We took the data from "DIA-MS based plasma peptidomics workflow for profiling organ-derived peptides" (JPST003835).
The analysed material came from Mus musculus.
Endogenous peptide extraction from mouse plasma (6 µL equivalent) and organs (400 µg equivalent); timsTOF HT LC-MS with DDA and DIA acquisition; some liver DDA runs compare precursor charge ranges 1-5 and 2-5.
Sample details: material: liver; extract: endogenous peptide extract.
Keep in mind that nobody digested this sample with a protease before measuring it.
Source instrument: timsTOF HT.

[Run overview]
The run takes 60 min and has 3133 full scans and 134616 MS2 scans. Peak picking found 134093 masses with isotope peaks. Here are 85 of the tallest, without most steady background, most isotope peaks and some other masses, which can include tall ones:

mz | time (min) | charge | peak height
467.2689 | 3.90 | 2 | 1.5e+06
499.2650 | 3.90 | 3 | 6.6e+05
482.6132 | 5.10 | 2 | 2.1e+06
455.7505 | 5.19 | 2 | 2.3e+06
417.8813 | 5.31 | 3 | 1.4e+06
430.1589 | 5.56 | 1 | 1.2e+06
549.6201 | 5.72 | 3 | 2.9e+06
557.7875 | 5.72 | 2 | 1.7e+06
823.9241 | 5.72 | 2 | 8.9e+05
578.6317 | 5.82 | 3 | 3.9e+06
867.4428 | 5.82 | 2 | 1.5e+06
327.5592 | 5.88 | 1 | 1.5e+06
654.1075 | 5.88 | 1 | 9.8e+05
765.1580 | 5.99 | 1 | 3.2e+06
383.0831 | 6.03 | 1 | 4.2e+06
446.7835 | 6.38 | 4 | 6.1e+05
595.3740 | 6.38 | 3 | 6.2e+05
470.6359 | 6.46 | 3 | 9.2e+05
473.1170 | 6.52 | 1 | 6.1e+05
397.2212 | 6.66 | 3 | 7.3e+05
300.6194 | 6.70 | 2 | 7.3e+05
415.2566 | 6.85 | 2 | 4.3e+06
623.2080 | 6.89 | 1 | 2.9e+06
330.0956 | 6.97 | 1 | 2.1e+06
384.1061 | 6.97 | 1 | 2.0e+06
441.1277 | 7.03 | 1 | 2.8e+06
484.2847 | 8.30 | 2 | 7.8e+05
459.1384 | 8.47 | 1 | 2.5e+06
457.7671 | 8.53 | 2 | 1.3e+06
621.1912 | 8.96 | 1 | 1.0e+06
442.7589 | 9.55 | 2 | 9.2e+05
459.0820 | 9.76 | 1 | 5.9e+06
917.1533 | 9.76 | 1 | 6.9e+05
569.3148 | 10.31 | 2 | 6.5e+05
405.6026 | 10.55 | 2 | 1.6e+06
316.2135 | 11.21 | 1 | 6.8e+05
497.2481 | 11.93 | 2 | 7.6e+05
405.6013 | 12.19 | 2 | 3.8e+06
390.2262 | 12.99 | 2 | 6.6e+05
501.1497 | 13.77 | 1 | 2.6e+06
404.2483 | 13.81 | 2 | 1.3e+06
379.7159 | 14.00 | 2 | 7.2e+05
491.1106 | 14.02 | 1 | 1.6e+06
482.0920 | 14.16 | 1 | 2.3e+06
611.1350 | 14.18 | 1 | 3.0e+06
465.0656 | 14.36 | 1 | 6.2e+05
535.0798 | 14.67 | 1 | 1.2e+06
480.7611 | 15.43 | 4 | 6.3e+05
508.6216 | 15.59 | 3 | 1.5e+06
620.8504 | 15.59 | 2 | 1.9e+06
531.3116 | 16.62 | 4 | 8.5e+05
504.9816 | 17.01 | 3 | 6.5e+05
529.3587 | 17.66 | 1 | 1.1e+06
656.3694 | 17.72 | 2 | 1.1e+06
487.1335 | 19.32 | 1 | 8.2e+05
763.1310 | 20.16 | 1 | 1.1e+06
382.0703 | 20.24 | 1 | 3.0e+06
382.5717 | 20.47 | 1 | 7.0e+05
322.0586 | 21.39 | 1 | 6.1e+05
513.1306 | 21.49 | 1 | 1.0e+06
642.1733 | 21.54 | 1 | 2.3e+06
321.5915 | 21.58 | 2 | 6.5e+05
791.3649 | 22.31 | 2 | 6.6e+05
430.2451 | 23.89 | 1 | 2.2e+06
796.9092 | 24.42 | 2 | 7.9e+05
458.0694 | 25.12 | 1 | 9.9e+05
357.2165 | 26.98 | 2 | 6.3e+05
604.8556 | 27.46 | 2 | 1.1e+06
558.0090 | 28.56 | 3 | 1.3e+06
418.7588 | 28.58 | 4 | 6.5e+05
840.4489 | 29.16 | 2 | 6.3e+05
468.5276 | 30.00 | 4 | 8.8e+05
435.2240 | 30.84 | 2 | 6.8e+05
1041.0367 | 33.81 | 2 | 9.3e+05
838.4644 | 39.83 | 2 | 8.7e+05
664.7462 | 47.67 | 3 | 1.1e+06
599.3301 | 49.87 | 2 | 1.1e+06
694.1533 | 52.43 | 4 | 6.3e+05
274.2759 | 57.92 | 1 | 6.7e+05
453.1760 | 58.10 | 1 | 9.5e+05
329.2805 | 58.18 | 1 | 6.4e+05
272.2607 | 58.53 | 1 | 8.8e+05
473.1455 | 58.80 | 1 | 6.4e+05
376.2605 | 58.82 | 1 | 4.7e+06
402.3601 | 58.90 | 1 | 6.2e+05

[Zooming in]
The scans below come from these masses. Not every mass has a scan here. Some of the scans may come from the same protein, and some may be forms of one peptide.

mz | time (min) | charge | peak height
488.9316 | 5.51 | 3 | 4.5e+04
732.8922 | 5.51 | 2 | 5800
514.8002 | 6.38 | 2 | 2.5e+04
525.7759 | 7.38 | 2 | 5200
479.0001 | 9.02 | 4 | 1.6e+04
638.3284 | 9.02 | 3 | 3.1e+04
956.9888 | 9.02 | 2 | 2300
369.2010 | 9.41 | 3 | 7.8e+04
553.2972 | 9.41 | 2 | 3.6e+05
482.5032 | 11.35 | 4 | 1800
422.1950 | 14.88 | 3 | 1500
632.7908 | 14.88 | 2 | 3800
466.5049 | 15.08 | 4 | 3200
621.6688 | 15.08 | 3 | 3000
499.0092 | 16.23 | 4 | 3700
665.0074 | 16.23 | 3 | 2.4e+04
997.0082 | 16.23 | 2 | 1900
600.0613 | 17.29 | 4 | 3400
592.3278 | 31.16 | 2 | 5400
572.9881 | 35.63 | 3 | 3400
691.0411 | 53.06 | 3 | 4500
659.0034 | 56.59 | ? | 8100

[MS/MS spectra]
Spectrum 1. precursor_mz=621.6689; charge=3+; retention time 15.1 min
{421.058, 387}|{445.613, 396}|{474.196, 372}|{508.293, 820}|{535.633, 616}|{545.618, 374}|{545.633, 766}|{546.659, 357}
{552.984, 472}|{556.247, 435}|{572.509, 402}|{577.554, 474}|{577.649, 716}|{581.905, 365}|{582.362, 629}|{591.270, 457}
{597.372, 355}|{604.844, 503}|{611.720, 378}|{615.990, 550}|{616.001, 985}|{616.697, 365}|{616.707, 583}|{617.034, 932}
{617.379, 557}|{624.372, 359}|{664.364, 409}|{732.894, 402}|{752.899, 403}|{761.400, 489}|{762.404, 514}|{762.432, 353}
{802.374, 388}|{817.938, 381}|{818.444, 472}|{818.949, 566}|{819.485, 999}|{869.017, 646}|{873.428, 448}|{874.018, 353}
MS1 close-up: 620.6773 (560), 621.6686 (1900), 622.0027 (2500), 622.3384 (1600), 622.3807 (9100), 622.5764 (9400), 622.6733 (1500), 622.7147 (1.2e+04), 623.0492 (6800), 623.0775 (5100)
Peptide candidates:
  DLLGHPKTKAFVTHGGAN [0.90]
From: UDP-glucuronosyltransferase 2B17 (Ugt2b17, P17717)
Marked peaks:
* 545.633 = y16+++
* 556.247 = y6+
* 604.844 = b11++
* 615.990 = parent-NH3+++
* 664.364 = y13++
* 732.894 = y14++
* 752.899 = y15-NH3++
* 761.400 = y15++
* 802.374 = y8+
* 817.938 = y16++
* 818.444 = y16++ iso1
* 818.949 = y16++ iso2
* 873.428 = y9+

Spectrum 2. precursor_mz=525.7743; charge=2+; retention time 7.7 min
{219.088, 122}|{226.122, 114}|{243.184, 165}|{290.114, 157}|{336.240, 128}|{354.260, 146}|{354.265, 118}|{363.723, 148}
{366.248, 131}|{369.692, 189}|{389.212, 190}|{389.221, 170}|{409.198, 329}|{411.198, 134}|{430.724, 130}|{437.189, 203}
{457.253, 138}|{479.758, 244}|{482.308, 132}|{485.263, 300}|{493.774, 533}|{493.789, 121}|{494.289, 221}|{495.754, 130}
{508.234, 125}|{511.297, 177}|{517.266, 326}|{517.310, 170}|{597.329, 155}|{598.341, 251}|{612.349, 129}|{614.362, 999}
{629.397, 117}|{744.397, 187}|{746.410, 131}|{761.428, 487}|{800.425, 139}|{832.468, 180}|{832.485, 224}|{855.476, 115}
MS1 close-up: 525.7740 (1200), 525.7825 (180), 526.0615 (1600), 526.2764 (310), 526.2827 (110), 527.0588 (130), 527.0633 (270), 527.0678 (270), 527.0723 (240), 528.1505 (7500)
Peptide candidates:
  M[+15.9949]AAFPKKQN [0.99]
From: Cytochrome c oxidase subunit 7A2, mitochondrial (Cox7a2, P48771)
Marked peaks:
* 290.114 = b3+
* 389.212 = y3+
* 437.189 = b4+
* 482.308 = int PKKQ
* 493.774 = parent-CH4SO++
* 517.266 = parent-NH3++
* 517.310 = y4+
* 597.329 = y5-NH3+
* 614.362 = y5+
* 744.397 = y6-NH3+
* 761.428 = y6+
* 832.468 = y7+

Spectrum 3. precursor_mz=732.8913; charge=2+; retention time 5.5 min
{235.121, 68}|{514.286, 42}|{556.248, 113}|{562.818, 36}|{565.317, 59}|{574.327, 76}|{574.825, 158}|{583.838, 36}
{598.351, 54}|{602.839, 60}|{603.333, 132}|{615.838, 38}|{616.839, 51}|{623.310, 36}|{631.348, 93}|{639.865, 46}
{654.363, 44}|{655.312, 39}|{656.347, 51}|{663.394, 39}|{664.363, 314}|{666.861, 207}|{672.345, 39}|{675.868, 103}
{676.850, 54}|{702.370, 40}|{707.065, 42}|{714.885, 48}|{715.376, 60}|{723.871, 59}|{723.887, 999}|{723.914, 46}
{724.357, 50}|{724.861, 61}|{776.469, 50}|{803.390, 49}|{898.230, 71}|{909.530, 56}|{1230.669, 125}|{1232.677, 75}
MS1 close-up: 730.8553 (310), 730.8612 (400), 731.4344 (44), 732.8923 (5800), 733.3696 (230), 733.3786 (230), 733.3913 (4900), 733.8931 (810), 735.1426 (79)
Peptide candidates:
  HPKTKAFVTHGGAN [0.99]
From: UDP-glucuronosyltransferase 2B17 (Ugt2b17, P17717)
Marked peaks:
* 235.121 = b2+
* 556.248 = y6+
* 565.317 = b10-H2O++
* 574.327 = b10++
* 602.839 = b11++
* 615.838 = y12++
* 631.348 = b12++
* 655.312 = y7+
* 663.394 = b6+
* 664.363 = y13++
* 666.861 = b13++
* 723.887 = parent-H2O++
* 909.530 = b8+
* 1230.669 = y12+

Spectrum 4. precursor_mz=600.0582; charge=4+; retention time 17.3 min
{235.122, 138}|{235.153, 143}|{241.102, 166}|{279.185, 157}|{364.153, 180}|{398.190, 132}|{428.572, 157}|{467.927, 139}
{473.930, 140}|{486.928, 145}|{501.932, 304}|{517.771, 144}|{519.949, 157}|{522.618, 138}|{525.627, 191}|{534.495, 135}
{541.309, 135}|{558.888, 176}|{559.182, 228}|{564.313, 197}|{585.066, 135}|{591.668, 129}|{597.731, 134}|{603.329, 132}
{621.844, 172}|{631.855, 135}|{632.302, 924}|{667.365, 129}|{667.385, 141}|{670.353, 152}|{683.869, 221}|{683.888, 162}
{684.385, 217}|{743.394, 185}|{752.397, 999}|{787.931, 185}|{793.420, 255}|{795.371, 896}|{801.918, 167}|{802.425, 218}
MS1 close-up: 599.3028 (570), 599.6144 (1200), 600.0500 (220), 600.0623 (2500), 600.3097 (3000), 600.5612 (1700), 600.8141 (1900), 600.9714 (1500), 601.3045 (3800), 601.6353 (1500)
Peptide candidates:
  HPKTKAFVTHGGANGVYEAIYH [0.60]
From: UDP-glucuronosyltransferase 2B17 (Ugt2b17, P17717), if the peptide is right
Marked peaks:
* 235.122 = b2+
* 364.153 = int YEA
* 398.190 = y6++
* 501.932 = b15+++
* 632.302 = y5+
* 743.394 = b15-H2O++
* 752.397 = b15++
* 795.371 = y6+
* 801.918 = b16++
* 802.425 = b16++ iso1

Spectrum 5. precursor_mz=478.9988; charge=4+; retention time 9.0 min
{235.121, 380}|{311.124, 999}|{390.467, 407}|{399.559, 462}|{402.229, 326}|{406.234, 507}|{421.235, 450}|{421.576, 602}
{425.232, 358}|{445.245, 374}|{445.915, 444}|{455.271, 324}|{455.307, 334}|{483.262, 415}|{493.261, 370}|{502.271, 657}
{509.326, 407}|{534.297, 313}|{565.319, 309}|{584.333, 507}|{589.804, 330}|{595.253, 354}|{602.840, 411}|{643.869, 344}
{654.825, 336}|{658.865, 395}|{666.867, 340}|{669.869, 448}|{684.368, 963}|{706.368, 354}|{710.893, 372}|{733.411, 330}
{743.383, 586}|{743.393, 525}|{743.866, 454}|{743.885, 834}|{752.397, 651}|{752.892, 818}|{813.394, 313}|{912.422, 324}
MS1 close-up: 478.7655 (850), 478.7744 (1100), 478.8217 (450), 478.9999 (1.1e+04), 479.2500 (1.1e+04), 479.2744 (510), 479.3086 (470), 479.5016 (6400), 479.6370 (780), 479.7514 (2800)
Compared with scan 3, the neutral mass is about 448.20 Da heavier. The peaks in common include that scan's b2+, b11++ and b13++.
Peptide candidates:
  HPKTKAFVTHGGANGVYE [0.90]
From: UDP-glucuronosyltransferase 2B17 (Ugt2b17, P17717)
Marked peaks:
* 235.121 = b2+
* 311.124 = y2+
* 402.229 = b11+++
* 421.235 = b12+++
* 455.271 = b8++
* 565.319 = b10-H2O++
* 602.840 = b11++
* 666.867 = b13++
* 743.393 = b15-H2O++
* 743.885 = b15-NH3++
* 752.397 = b15++

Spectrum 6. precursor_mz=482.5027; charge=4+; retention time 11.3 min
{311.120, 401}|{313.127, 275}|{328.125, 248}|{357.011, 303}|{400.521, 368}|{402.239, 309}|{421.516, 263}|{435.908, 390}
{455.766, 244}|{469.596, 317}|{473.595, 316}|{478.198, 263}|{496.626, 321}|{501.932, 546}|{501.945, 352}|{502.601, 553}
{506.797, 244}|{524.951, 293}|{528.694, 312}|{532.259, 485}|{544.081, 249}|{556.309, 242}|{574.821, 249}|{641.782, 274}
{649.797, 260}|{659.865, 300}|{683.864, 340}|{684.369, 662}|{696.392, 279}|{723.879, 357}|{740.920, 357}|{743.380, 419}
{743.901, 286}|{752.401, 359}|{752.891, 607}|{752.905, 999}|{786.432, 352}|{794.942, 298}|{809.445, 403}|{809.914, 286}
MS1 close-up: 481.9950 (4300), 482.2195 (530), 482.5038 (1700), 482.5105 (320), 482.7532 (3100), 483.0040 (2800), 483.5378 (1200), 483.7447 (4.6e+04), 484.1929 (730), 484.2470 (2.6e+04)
Peptide candidates:
  HPKTKAFVTHGGANGLYE [0.60]
From: a variant or close relative of UDP-glucuronosyltransferase 2B17 (Ugt2b17, P17717), if the peptide is right
Marked peaks:
* 311.120 = y2+
* 501.932 = b15+++
* 723.879 = b14++
* 743.380 = b15-H2O++
* 752.401 = b15++

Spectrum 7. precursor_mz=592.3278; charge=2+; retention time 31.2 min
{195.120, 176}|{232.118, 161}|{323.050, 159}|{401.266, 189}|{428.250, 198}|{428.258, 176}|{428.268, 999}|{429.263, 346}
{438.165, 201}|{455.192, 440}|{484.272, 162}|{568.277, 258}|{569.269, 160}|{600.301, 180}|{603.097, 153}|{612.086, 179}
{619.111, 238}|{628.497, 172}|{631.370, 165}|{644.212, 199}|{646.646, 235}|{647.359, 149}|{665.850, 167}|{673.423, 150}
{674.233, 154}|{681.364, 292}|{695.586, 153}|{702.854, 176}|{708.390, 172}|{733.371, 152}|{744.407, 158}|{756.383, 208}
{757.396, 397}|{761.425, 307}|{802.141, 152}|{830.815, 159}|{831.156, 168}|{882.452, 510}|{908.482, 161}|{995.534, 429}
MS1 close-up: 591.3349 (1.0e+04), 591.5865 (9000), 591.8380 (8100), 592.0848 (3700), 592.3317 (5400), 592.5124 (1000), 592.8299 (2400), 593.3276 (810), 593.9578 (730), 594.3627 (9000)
Peptide candidates:
  KWLPQNDLLG [0.45]
  KWIPQNDLLG [0.45]
From: UDP-glucuronosyltransferase 2B17 (Ugt2b17, P17717) (or a close relative)
Marked peaks under the best match:
* 428.268 = b3+
* 455.192 = int PQND
* 756.383 = y7+
* 882.452 = b7+
* 995.534 = b8+

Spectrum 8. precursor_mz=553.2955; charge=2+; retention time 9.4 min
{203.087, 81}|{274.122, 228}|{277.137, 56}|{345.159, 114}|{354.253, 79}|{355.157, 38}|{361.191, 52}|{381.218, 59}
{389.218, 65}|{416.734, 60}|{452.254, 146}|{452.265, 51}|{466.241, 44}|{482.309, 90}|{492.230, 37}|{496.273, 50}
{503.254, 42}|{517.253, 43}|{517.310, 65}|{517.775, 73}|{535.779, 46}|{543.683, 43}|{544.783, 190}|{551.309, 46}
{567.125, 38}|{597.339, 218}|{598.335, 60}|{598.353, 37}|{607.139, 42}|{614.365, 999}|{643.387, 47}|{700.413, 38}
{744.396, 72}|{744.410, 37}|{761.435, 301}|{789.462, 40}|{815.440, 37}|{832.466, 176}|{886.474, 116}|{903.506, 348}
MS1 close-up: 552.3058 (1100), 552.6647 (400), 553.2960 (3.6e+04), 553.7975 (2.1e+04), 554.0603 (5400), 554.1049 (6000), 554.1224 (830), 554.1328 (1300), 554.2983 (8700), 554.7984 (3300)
Compared with scan 2, this peptide measures about 55.04 Da heavier. Recurring here: that scan's y3+, y4+, y5+, y6+ and y7+. Moved by the same mass: scan 2's b3+ to 345.159 (b4+ here), b4+ to 492.230 (b5+ here).
Peptide candidates:
  AMAAFPKKQN [0.99]
From: Cytochrome c oxidase subunit 7A2, mitochondrial (Cox7a2, P48771)
Marked peaks:
* 203.087 = b2+
* 274.122 = b3+
* 345.159 = b4+
* 354.253 = int PKK
* 381.218 = y6++
* 389.218 = y3+
* 416.734 = y7++
* 452.254 = y8++
* 482.309 = int PKKQ
* 492.230 = b5+
* 517.310 = y4+
* 517.775 = y9++
* 544.783 = parent-NH3++
* 597.339 = y5-NH3+
* 614.365 = y5+
* 744.410 = y6-NH3+
* 761.435 = y6+
* 815.440 = y7-NH3+
* 832.466 = y7+
* 886.474 = y8-NH3+
* 903.506 = y8+

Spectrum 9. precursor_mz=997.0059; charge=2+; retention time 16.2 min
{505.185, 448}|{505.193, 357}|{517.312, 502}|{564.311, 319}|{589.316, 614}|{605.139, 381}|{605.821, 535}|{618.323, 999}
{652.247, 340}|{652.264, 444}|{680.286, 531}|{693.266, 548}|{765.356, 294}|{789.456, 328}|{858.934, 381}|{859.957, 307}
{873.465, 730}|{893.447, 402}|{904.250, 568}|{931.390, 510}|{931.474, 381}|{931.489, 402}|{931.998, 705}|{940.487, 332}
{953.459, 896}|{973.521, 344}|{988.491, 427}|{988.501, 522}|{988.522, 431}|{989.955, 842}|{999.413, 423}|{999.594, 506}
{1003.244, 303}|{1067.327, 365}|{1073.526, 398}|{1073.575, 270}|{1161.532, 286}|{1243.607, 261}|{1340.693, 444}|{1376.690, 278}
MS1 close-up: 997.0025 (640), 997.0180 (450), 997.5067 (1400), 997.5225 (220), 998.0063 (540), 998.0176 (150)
Peptide candidates:
  FENKVPEKQKLFQEDN [0.90]
From: Cytochrome c oxidase subunit 7A2, mitochondrial (Cox7a2, P48771)
Marked peaks:
* 505.185 = y4+
* 517.312 = int QKLF
* 605.821 = b10-H2O++
* 618.323 = b5+
* 652.264 = y5+
* 765.356 = y6+
* 858.934 = y14++
* 873.465 = b14++
* 893.447 = y7+
* 988.491 = parent-NH3++

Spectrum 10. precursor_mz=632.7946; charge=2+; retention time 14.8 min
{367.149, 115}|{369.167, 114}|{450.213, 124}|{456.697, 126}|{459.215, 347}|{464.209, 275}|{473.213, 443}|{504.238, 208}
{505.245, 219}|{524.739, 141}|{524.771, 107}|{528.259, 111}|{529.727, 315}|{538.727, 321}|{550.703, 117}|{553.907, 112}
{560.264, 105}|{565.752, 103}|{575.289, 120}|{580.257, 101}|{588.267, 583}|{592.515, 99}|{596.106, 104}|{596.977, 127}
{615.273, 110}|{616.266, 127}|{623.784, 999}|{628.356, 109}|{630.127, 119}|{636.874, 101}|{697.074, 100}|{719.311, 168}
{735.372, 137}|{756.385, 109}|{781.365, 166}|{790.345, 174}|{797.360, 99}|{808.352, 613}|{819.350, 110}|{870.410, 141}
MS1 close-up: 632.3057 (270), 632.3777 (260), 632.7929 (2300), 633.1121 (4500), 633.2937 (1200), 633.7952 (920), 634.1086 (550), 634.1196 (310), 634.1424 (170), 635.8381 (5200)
Peptide candidates:
  EQHDNIAHMVA [0.99]
From: UDP-glucuronosyltransferase 2B17 (Ugt2b17, P17717)
Marked peaks:
* 369.167 = b6++
* 464.209 = b8-H2O++
* 473.213 = b8++
* 504.238 = y9++
* 528.259 = y5+
* 529.727 = b9-H2O++
* 538.727 = b9++
* 588.267 = b10++
* 623.784 = parent-H2O++
* 719.311 = b6-H2O+
* 790.345 = b7-H2O+
* 808.352 = b7+
* 870.410 = y8+

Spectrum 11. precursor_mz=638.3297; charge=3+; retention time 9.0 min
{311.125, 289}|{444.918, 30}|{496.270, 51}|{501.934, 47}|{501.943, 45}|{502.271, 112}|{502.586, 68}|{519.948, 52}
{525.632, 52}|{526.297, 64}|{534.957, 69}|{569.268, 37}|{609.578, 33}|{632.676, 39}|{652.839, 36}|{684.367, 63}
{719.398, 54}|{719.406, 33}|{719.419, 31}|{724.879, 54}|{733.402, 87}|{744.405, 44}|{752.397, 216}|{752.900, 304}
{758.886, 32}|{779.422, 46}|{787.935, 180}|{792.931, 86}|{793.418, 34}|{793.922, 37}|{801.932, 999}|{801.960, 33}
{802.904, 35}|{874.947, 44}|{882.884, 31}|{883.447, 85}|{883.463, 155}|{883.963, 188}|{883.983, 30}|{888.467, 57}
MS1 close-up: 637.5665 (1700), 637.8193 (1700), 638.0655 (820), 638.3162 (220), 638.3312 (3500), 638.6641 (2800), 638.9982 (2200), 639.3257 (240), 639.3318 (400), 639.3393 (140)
Peptide candidates:
  HPKTKAFVTHGGANGVYE [0.60]
From: UDP-glucuronosyltransferase 2B17 (Ugt2b17, P17717), if the peptide is right
Marked peaks:
* 311.125 = y2+
* 752.397 = b15++
* 752.900 = b15++ iso1
* 792.931 = b16-H2O++
* 793.418 = b16-NH3++
* 793.922 = b16-NH3++ iso1
* 801.932 = b16++
* 874.947 = b17-NH3++
* 883.463 = b17++
* 883.963 = b17++ iso1
* 888.467 = y17++

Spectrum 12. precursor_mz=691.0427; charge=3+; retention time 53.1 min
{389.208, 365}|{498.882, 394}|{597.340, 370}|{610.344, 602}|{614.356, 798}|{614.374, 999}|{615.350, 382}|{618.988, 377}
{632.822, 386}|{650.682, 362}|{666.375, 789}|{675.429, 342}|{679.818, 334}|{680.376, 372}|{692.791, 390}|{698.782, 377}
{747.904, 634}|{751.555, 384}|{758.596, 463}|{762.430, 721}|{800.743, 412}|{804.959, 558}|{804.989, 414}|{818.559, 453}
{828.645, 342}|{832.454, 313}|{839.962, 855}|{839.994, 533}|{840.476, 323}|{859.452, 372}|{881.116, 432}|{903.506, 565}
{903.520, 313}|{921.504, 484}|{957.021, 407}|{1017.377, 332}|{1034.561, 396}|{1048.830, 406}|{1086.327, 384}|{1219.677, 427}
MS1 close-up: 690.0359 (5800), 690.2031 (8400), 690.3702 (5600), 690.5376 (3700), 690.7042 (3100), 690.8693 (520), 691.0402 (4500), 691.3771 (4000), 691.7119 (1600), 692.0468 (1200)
Relative to scan 8, the neutral mass is about 965.53 Da heavier. Recurring here: scan 8's y3+, y5+, y7+ and y8+.
Peptide candidates:
  GTAYAIYLLAMAAFPKKQN [0.99]
From: Cytochrome c oxidase subunit 7A2, mitochondrial (Cox7a2, P48771)
Marked peaks:
* 389.208 = y3+
* 597.340 = y5-NH3+
* 614.356 = y5+
* 666.375 = y12++
* 747.904 = y13++
* 832.454 = y7+
* 839.962 = y15++
* 903.506 = y8+
* 921.504 = y16++
* 957.021 = y17++
* 1034.561 = y9+

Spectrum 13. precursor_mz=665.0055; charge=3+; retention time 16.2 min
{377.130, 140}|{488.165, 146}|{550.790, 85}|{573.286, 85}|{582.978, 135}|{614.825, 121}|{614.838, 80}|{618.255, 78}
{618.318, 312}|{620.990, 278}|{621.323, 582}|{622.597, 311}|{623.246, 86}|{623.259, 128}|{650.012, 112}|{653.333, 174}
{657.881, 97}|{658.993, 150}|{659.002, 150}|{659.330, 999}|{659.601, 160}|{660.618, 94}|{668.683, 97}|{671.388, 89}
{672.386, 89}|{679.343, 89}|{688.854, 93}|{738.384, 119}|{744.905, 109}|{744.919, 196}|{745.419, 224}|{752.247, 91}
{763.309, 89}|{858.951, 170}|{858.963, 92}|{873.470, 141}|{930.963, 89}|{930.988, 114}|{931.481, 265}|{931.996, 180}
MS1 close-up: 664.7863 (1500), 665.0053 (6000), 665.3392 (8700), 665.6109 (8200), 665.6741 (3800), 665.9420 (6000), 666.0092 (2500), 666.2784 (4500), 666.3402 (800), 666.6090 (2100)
The same neutral mass as scan 9, in a different charge state and at about the same time. Recurring here: scan 9's b5+, b14++ and y14++.
Peptide candidates:
  FENKVPEKQKLFQEDN [0.99]
From: Cytochrome c oxidase subunit 7A2, mitochondrial (Cox7a2, P48771)
Marked peaks:
* 377.130 = y3+
* 488.165 = y4-NH3+
* 550.790 = b9++
* 614.838 = b10++
* 618.318 = b5+
* 659.002 = parent-H2O+++
* 659.330 = parent-NH3+++
* 671.388 = b11++
* 679.343 = y11-H2O++
* 744.919 = b12++
* 745.419 = b12++ iso1
* 858.951 = y14++
* 873.470 = b14++
* 930.988 = b15++

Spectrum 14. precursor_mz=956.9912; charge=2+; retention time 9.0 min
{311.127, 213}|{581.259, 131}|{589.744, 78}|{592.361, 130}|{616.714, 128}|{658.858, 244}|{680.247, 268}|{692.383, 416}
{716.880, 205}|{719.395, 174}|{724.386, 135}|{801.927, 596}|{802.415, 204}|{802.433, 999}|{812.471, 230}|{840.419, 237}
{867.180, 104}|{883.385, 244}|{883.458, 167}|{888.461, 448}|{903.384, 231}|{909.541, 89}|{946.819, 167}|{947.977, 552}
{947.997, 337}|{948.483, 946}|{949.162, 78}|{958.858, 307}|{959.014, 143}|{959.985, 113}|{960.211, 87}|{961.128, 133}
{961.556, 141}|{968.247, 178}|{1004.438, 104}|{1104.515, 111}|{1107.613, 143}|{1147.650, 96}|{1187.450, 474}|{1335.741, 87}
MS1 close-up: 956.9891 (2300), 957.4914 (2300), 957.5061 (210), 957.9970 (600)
Relative to scan 3, the neutral mass is about 448.20 Da heavier. Recurring here: that scan's b8+. Shifted by that mass, divided by the ion's charge: scan 3's y6+ to 1004.438 (y10+ here), y13++ to 888.461 (y17++ here).
Peptide candidates:
  HPKTKAFVTHGGANGVYE [0.90]
From: UDP-glucuronosyltransferase 2B17 (Ugt2b17, P17717)
Marked peaks:
* 311.127 = y2+
* 581.259 = y5+
* 592.361 = b5+
* 801.927 = b16++
* 802.433 = b16++ iso1
* 883.458 = b17++
* 888.461 = y17++
* 903.384 = y9+
* 909.541 = b8+
* 947.977 = parent-H2O++
* 948.483 = parent-NH3++
* 1004.438 = y10+
* 1147.650 = b10+

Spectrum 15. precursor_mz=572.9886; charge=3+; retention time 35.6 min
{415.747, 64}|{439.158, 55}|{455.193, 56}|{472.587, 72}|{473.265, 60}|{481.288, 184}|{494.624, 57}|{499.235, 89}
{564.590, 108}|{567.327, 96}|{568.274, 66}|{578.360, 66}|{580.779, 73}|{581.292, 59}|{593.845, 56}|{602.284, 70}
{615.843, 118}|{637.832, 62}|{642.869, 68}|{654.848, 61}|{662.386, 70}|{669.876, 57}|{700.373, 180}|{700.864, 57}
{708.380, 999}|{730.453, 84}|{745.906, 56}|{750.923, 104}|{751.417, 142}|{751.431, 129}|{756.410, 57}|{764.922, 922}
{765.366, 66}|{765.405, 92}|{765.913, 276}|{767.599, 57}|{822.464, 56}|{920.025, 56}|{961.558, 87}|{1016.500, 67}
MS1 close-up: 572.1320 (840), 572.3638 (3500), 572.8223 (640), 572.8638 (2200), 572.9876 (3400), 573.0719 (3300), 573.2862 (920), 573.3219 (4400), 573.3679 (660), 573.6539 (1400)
Peptide candidates:
  TRLYKWIPQNDLLG [0.45]
  TRIYKWLPQNDLLG [0.45]
From: a variant or close relative of UDP-glucuronosyltransferase 2B17 (Ugt2b17, P17717)
Marked peaks under the best match:
* 455.193 = int PQND
* 481.288 = b7++
* 568.274 = int PQNDL
* 593.845 = b9++
* 708.380 = b11++
* 756.410 = b12-NH3++
* 764.922 = b12++
* 961.558 = b7+

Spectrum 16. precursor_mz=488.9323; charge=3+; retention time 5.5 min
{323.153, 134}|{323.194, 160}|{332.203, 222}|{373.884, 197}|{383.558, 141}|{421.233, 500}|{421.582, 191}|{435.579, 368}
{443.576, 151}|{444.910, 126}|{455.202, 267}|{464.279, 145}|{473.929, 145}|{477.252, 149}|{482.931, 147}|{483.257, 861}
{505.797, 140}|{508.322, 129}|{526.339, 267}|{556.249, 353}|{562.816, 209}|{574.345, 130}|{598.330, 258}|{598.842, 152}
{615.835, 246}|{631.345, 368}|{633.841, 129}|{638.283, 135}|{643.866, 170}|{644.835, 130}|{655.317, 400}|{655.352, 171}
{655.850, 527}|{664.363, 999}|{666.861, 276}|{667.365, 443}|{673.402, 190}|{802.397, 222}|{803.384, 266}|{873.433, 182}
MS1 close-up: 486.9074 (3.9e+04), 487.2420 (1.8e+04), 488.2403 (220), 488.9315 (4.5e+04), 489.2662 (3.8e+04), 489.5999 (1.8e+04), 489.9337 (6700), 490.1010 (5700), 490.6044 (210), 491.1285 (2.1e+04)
Same neutral mass as scan 3, in a different charge state and at about the same time. The peaks in common include that scan's b12++, b13++, y6+, y7+, y12++ and y13++.
Peptide candidates:
  HPKTKAFVTHGGAN [0.99]
From: UDP-glucuronosyltransferase 2B17 (Ugt2b17, P17717)
Marked peaks:
* 323.194 = b6-H2O++
* 332.203 = b6++
* 455.202 = y5+
* 482.931 = parent-H2O+++
* 483.257 = parent-NH3+++
* 505.797 = b9++
* 526.339 = int PKTKA
* 556.249 = y6+
* 574.345 = b5-H2O+
* 615.835 = y12++
* 631.345 = b12++
* 638.283 = y7-NH3+
* 655.317 = y7+
* 655.352 = y13-H2O++
* 655.850 = y13-NH3++
* 664.363 = y13++
* 666.861 = b13++
* 667.365 = b13++ iso1
* 673.402 = int PKTKAF
* 802.397 = y8+
* 873.433 = y9+

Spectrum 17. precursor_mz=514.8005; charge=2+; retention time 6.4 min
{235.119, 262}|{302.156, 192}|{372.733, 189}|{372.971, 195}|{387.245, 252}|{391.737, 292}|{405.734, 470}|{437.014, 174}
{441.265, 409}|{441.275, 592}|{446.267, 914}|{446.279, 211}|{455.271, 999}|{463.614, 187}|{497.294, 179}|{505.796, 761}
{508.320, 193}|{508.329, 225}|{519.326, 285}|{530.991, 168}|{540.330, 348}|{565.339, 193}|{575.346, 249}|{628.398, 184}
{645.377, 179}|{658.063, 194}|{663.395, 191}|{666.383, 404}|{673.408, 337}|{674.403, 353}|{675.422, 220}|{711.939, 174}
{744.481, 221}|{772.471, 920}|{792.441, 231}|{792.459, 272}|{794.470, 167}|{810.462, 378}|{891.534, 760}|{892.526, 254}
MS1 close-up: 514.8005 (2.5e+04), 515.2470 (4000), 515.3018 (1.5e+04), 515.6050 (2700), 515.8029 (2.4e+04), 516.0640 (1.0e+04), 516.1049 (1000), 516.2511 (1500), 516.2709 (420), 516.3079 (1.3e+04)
Compared with scan 3, this peptide measures about 436.18 Da lighter. Recurring here: scan 3's b2+ and b6+. Moved by the same mass, divided by the ion's charge: that scan's y12+ to 794.470 (y7+ here), y13++ to 446.267 (y8++ here).
Peptide candidates:
  HPKTKAFVT [0.99]
From: UDP-glucuronosyltransferase 2B17 (Ugt2b17, P17717)
Marked peaks:
* 235.119 = b2+
* 405.734 = b7++
* 446.267 = y8++
* 446.279 = int KAFV
* 455.271 = b8++
* 505.796 = parent-H2O++
* 565.339 = y5+
* 645.377 = b6-H2O+
* 663.395 = b6+
* 666.383 = y6+
* 673.408 = int PKTKAF
* 792.459 = b7-H2O+
* 794.470 = y7+
* 810.462 = b7+
* 891.534 = y8+

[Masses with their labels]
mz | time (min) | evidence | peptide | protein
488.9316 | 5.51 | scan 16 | HPKTKAFVTHGGAN | Ugt2b17
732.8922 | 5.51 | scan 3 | HPKTKAFVTHGGAN | Ugt2b17
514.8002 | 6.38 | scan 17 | HPKTKAFVT | Ugt2b17
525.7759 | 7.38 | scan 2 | M[+15.9949]AAFPKKQN | Cox7a2
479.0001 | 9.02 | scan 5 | HPKTKAFVTHGGANGVYE | Ugt2b17
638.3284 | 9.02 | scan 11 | HPKTKAFVTHGGANGVYE (uncertain) | Ugt2b17, if the peptide is right
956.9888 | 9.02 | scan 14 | HPKTKAFVTHGGANGVYE | Ugt2b17
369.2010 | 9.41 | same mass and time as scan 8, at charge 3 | AMAAFPKKQN | Cox7a2
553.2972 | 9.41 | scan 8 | AMAAFPKKQN | Cox7a2
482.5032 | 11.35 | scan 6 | HPKTKAFVTHGGANGLYE (uncertain) | a variant or close relative of Ugt2b17, if the peptide is right
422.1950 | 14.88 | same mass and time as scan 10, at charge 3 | EQHDNIAHMVA | Ugt2b17
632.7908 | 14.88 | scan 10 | EQHDNIAHMVA | Ugt2b17
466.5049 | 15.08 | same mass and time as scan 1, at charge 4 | DLLGHPKTKAFVTHGGAN | Ugt2b17
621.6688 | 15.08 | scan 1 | DLLGHPKTKAFVTHGGAN | Ugt2b17
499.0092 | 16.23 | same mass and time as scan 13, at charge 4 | FENKVPEKQKLFQEDN | Cox7a2
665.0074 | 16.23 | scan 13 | FENKVPEKQKLFQEDN | Cox7a2
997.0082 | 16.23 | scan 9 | FENKVPEKQKLFQEDN | Cox7a2
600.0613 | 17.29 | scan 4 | HPKTKAFVTHGGANGVYEAIYH (uncertain) | Ugt2b17, if the peptide is right
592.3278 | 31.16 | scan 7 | KWLPQNDLLG (I or L uncertain) | Ugt2b17 (or a close relative)
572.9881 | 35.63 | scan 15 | TRLYKWIPQNDLLG (I or L uncertain) | a variant or close relative of Ugt2b17
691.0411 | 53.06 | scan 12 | GTAYAIYLLAMAAFPKKQN | Cox7a2
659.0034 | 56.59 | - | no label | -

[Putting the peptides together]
- Scans 1, 3, 5, 7, 10, 14, 15, 16 and 17: 7 peptides of UDP-glucuronosyltransferase 2B17 (Ugt2b17, P17717) or of its close relatives. Scans 4, 6 and 11 may belong here too.
- Scans 2, 8, 9, 12 and 13: 4 peptides of Cytochrome c oxidase subunit 7A2, mitochondrial (Cox7a2, P48771). These scans cover residues 24-39 and 65-83 of its 83 residues.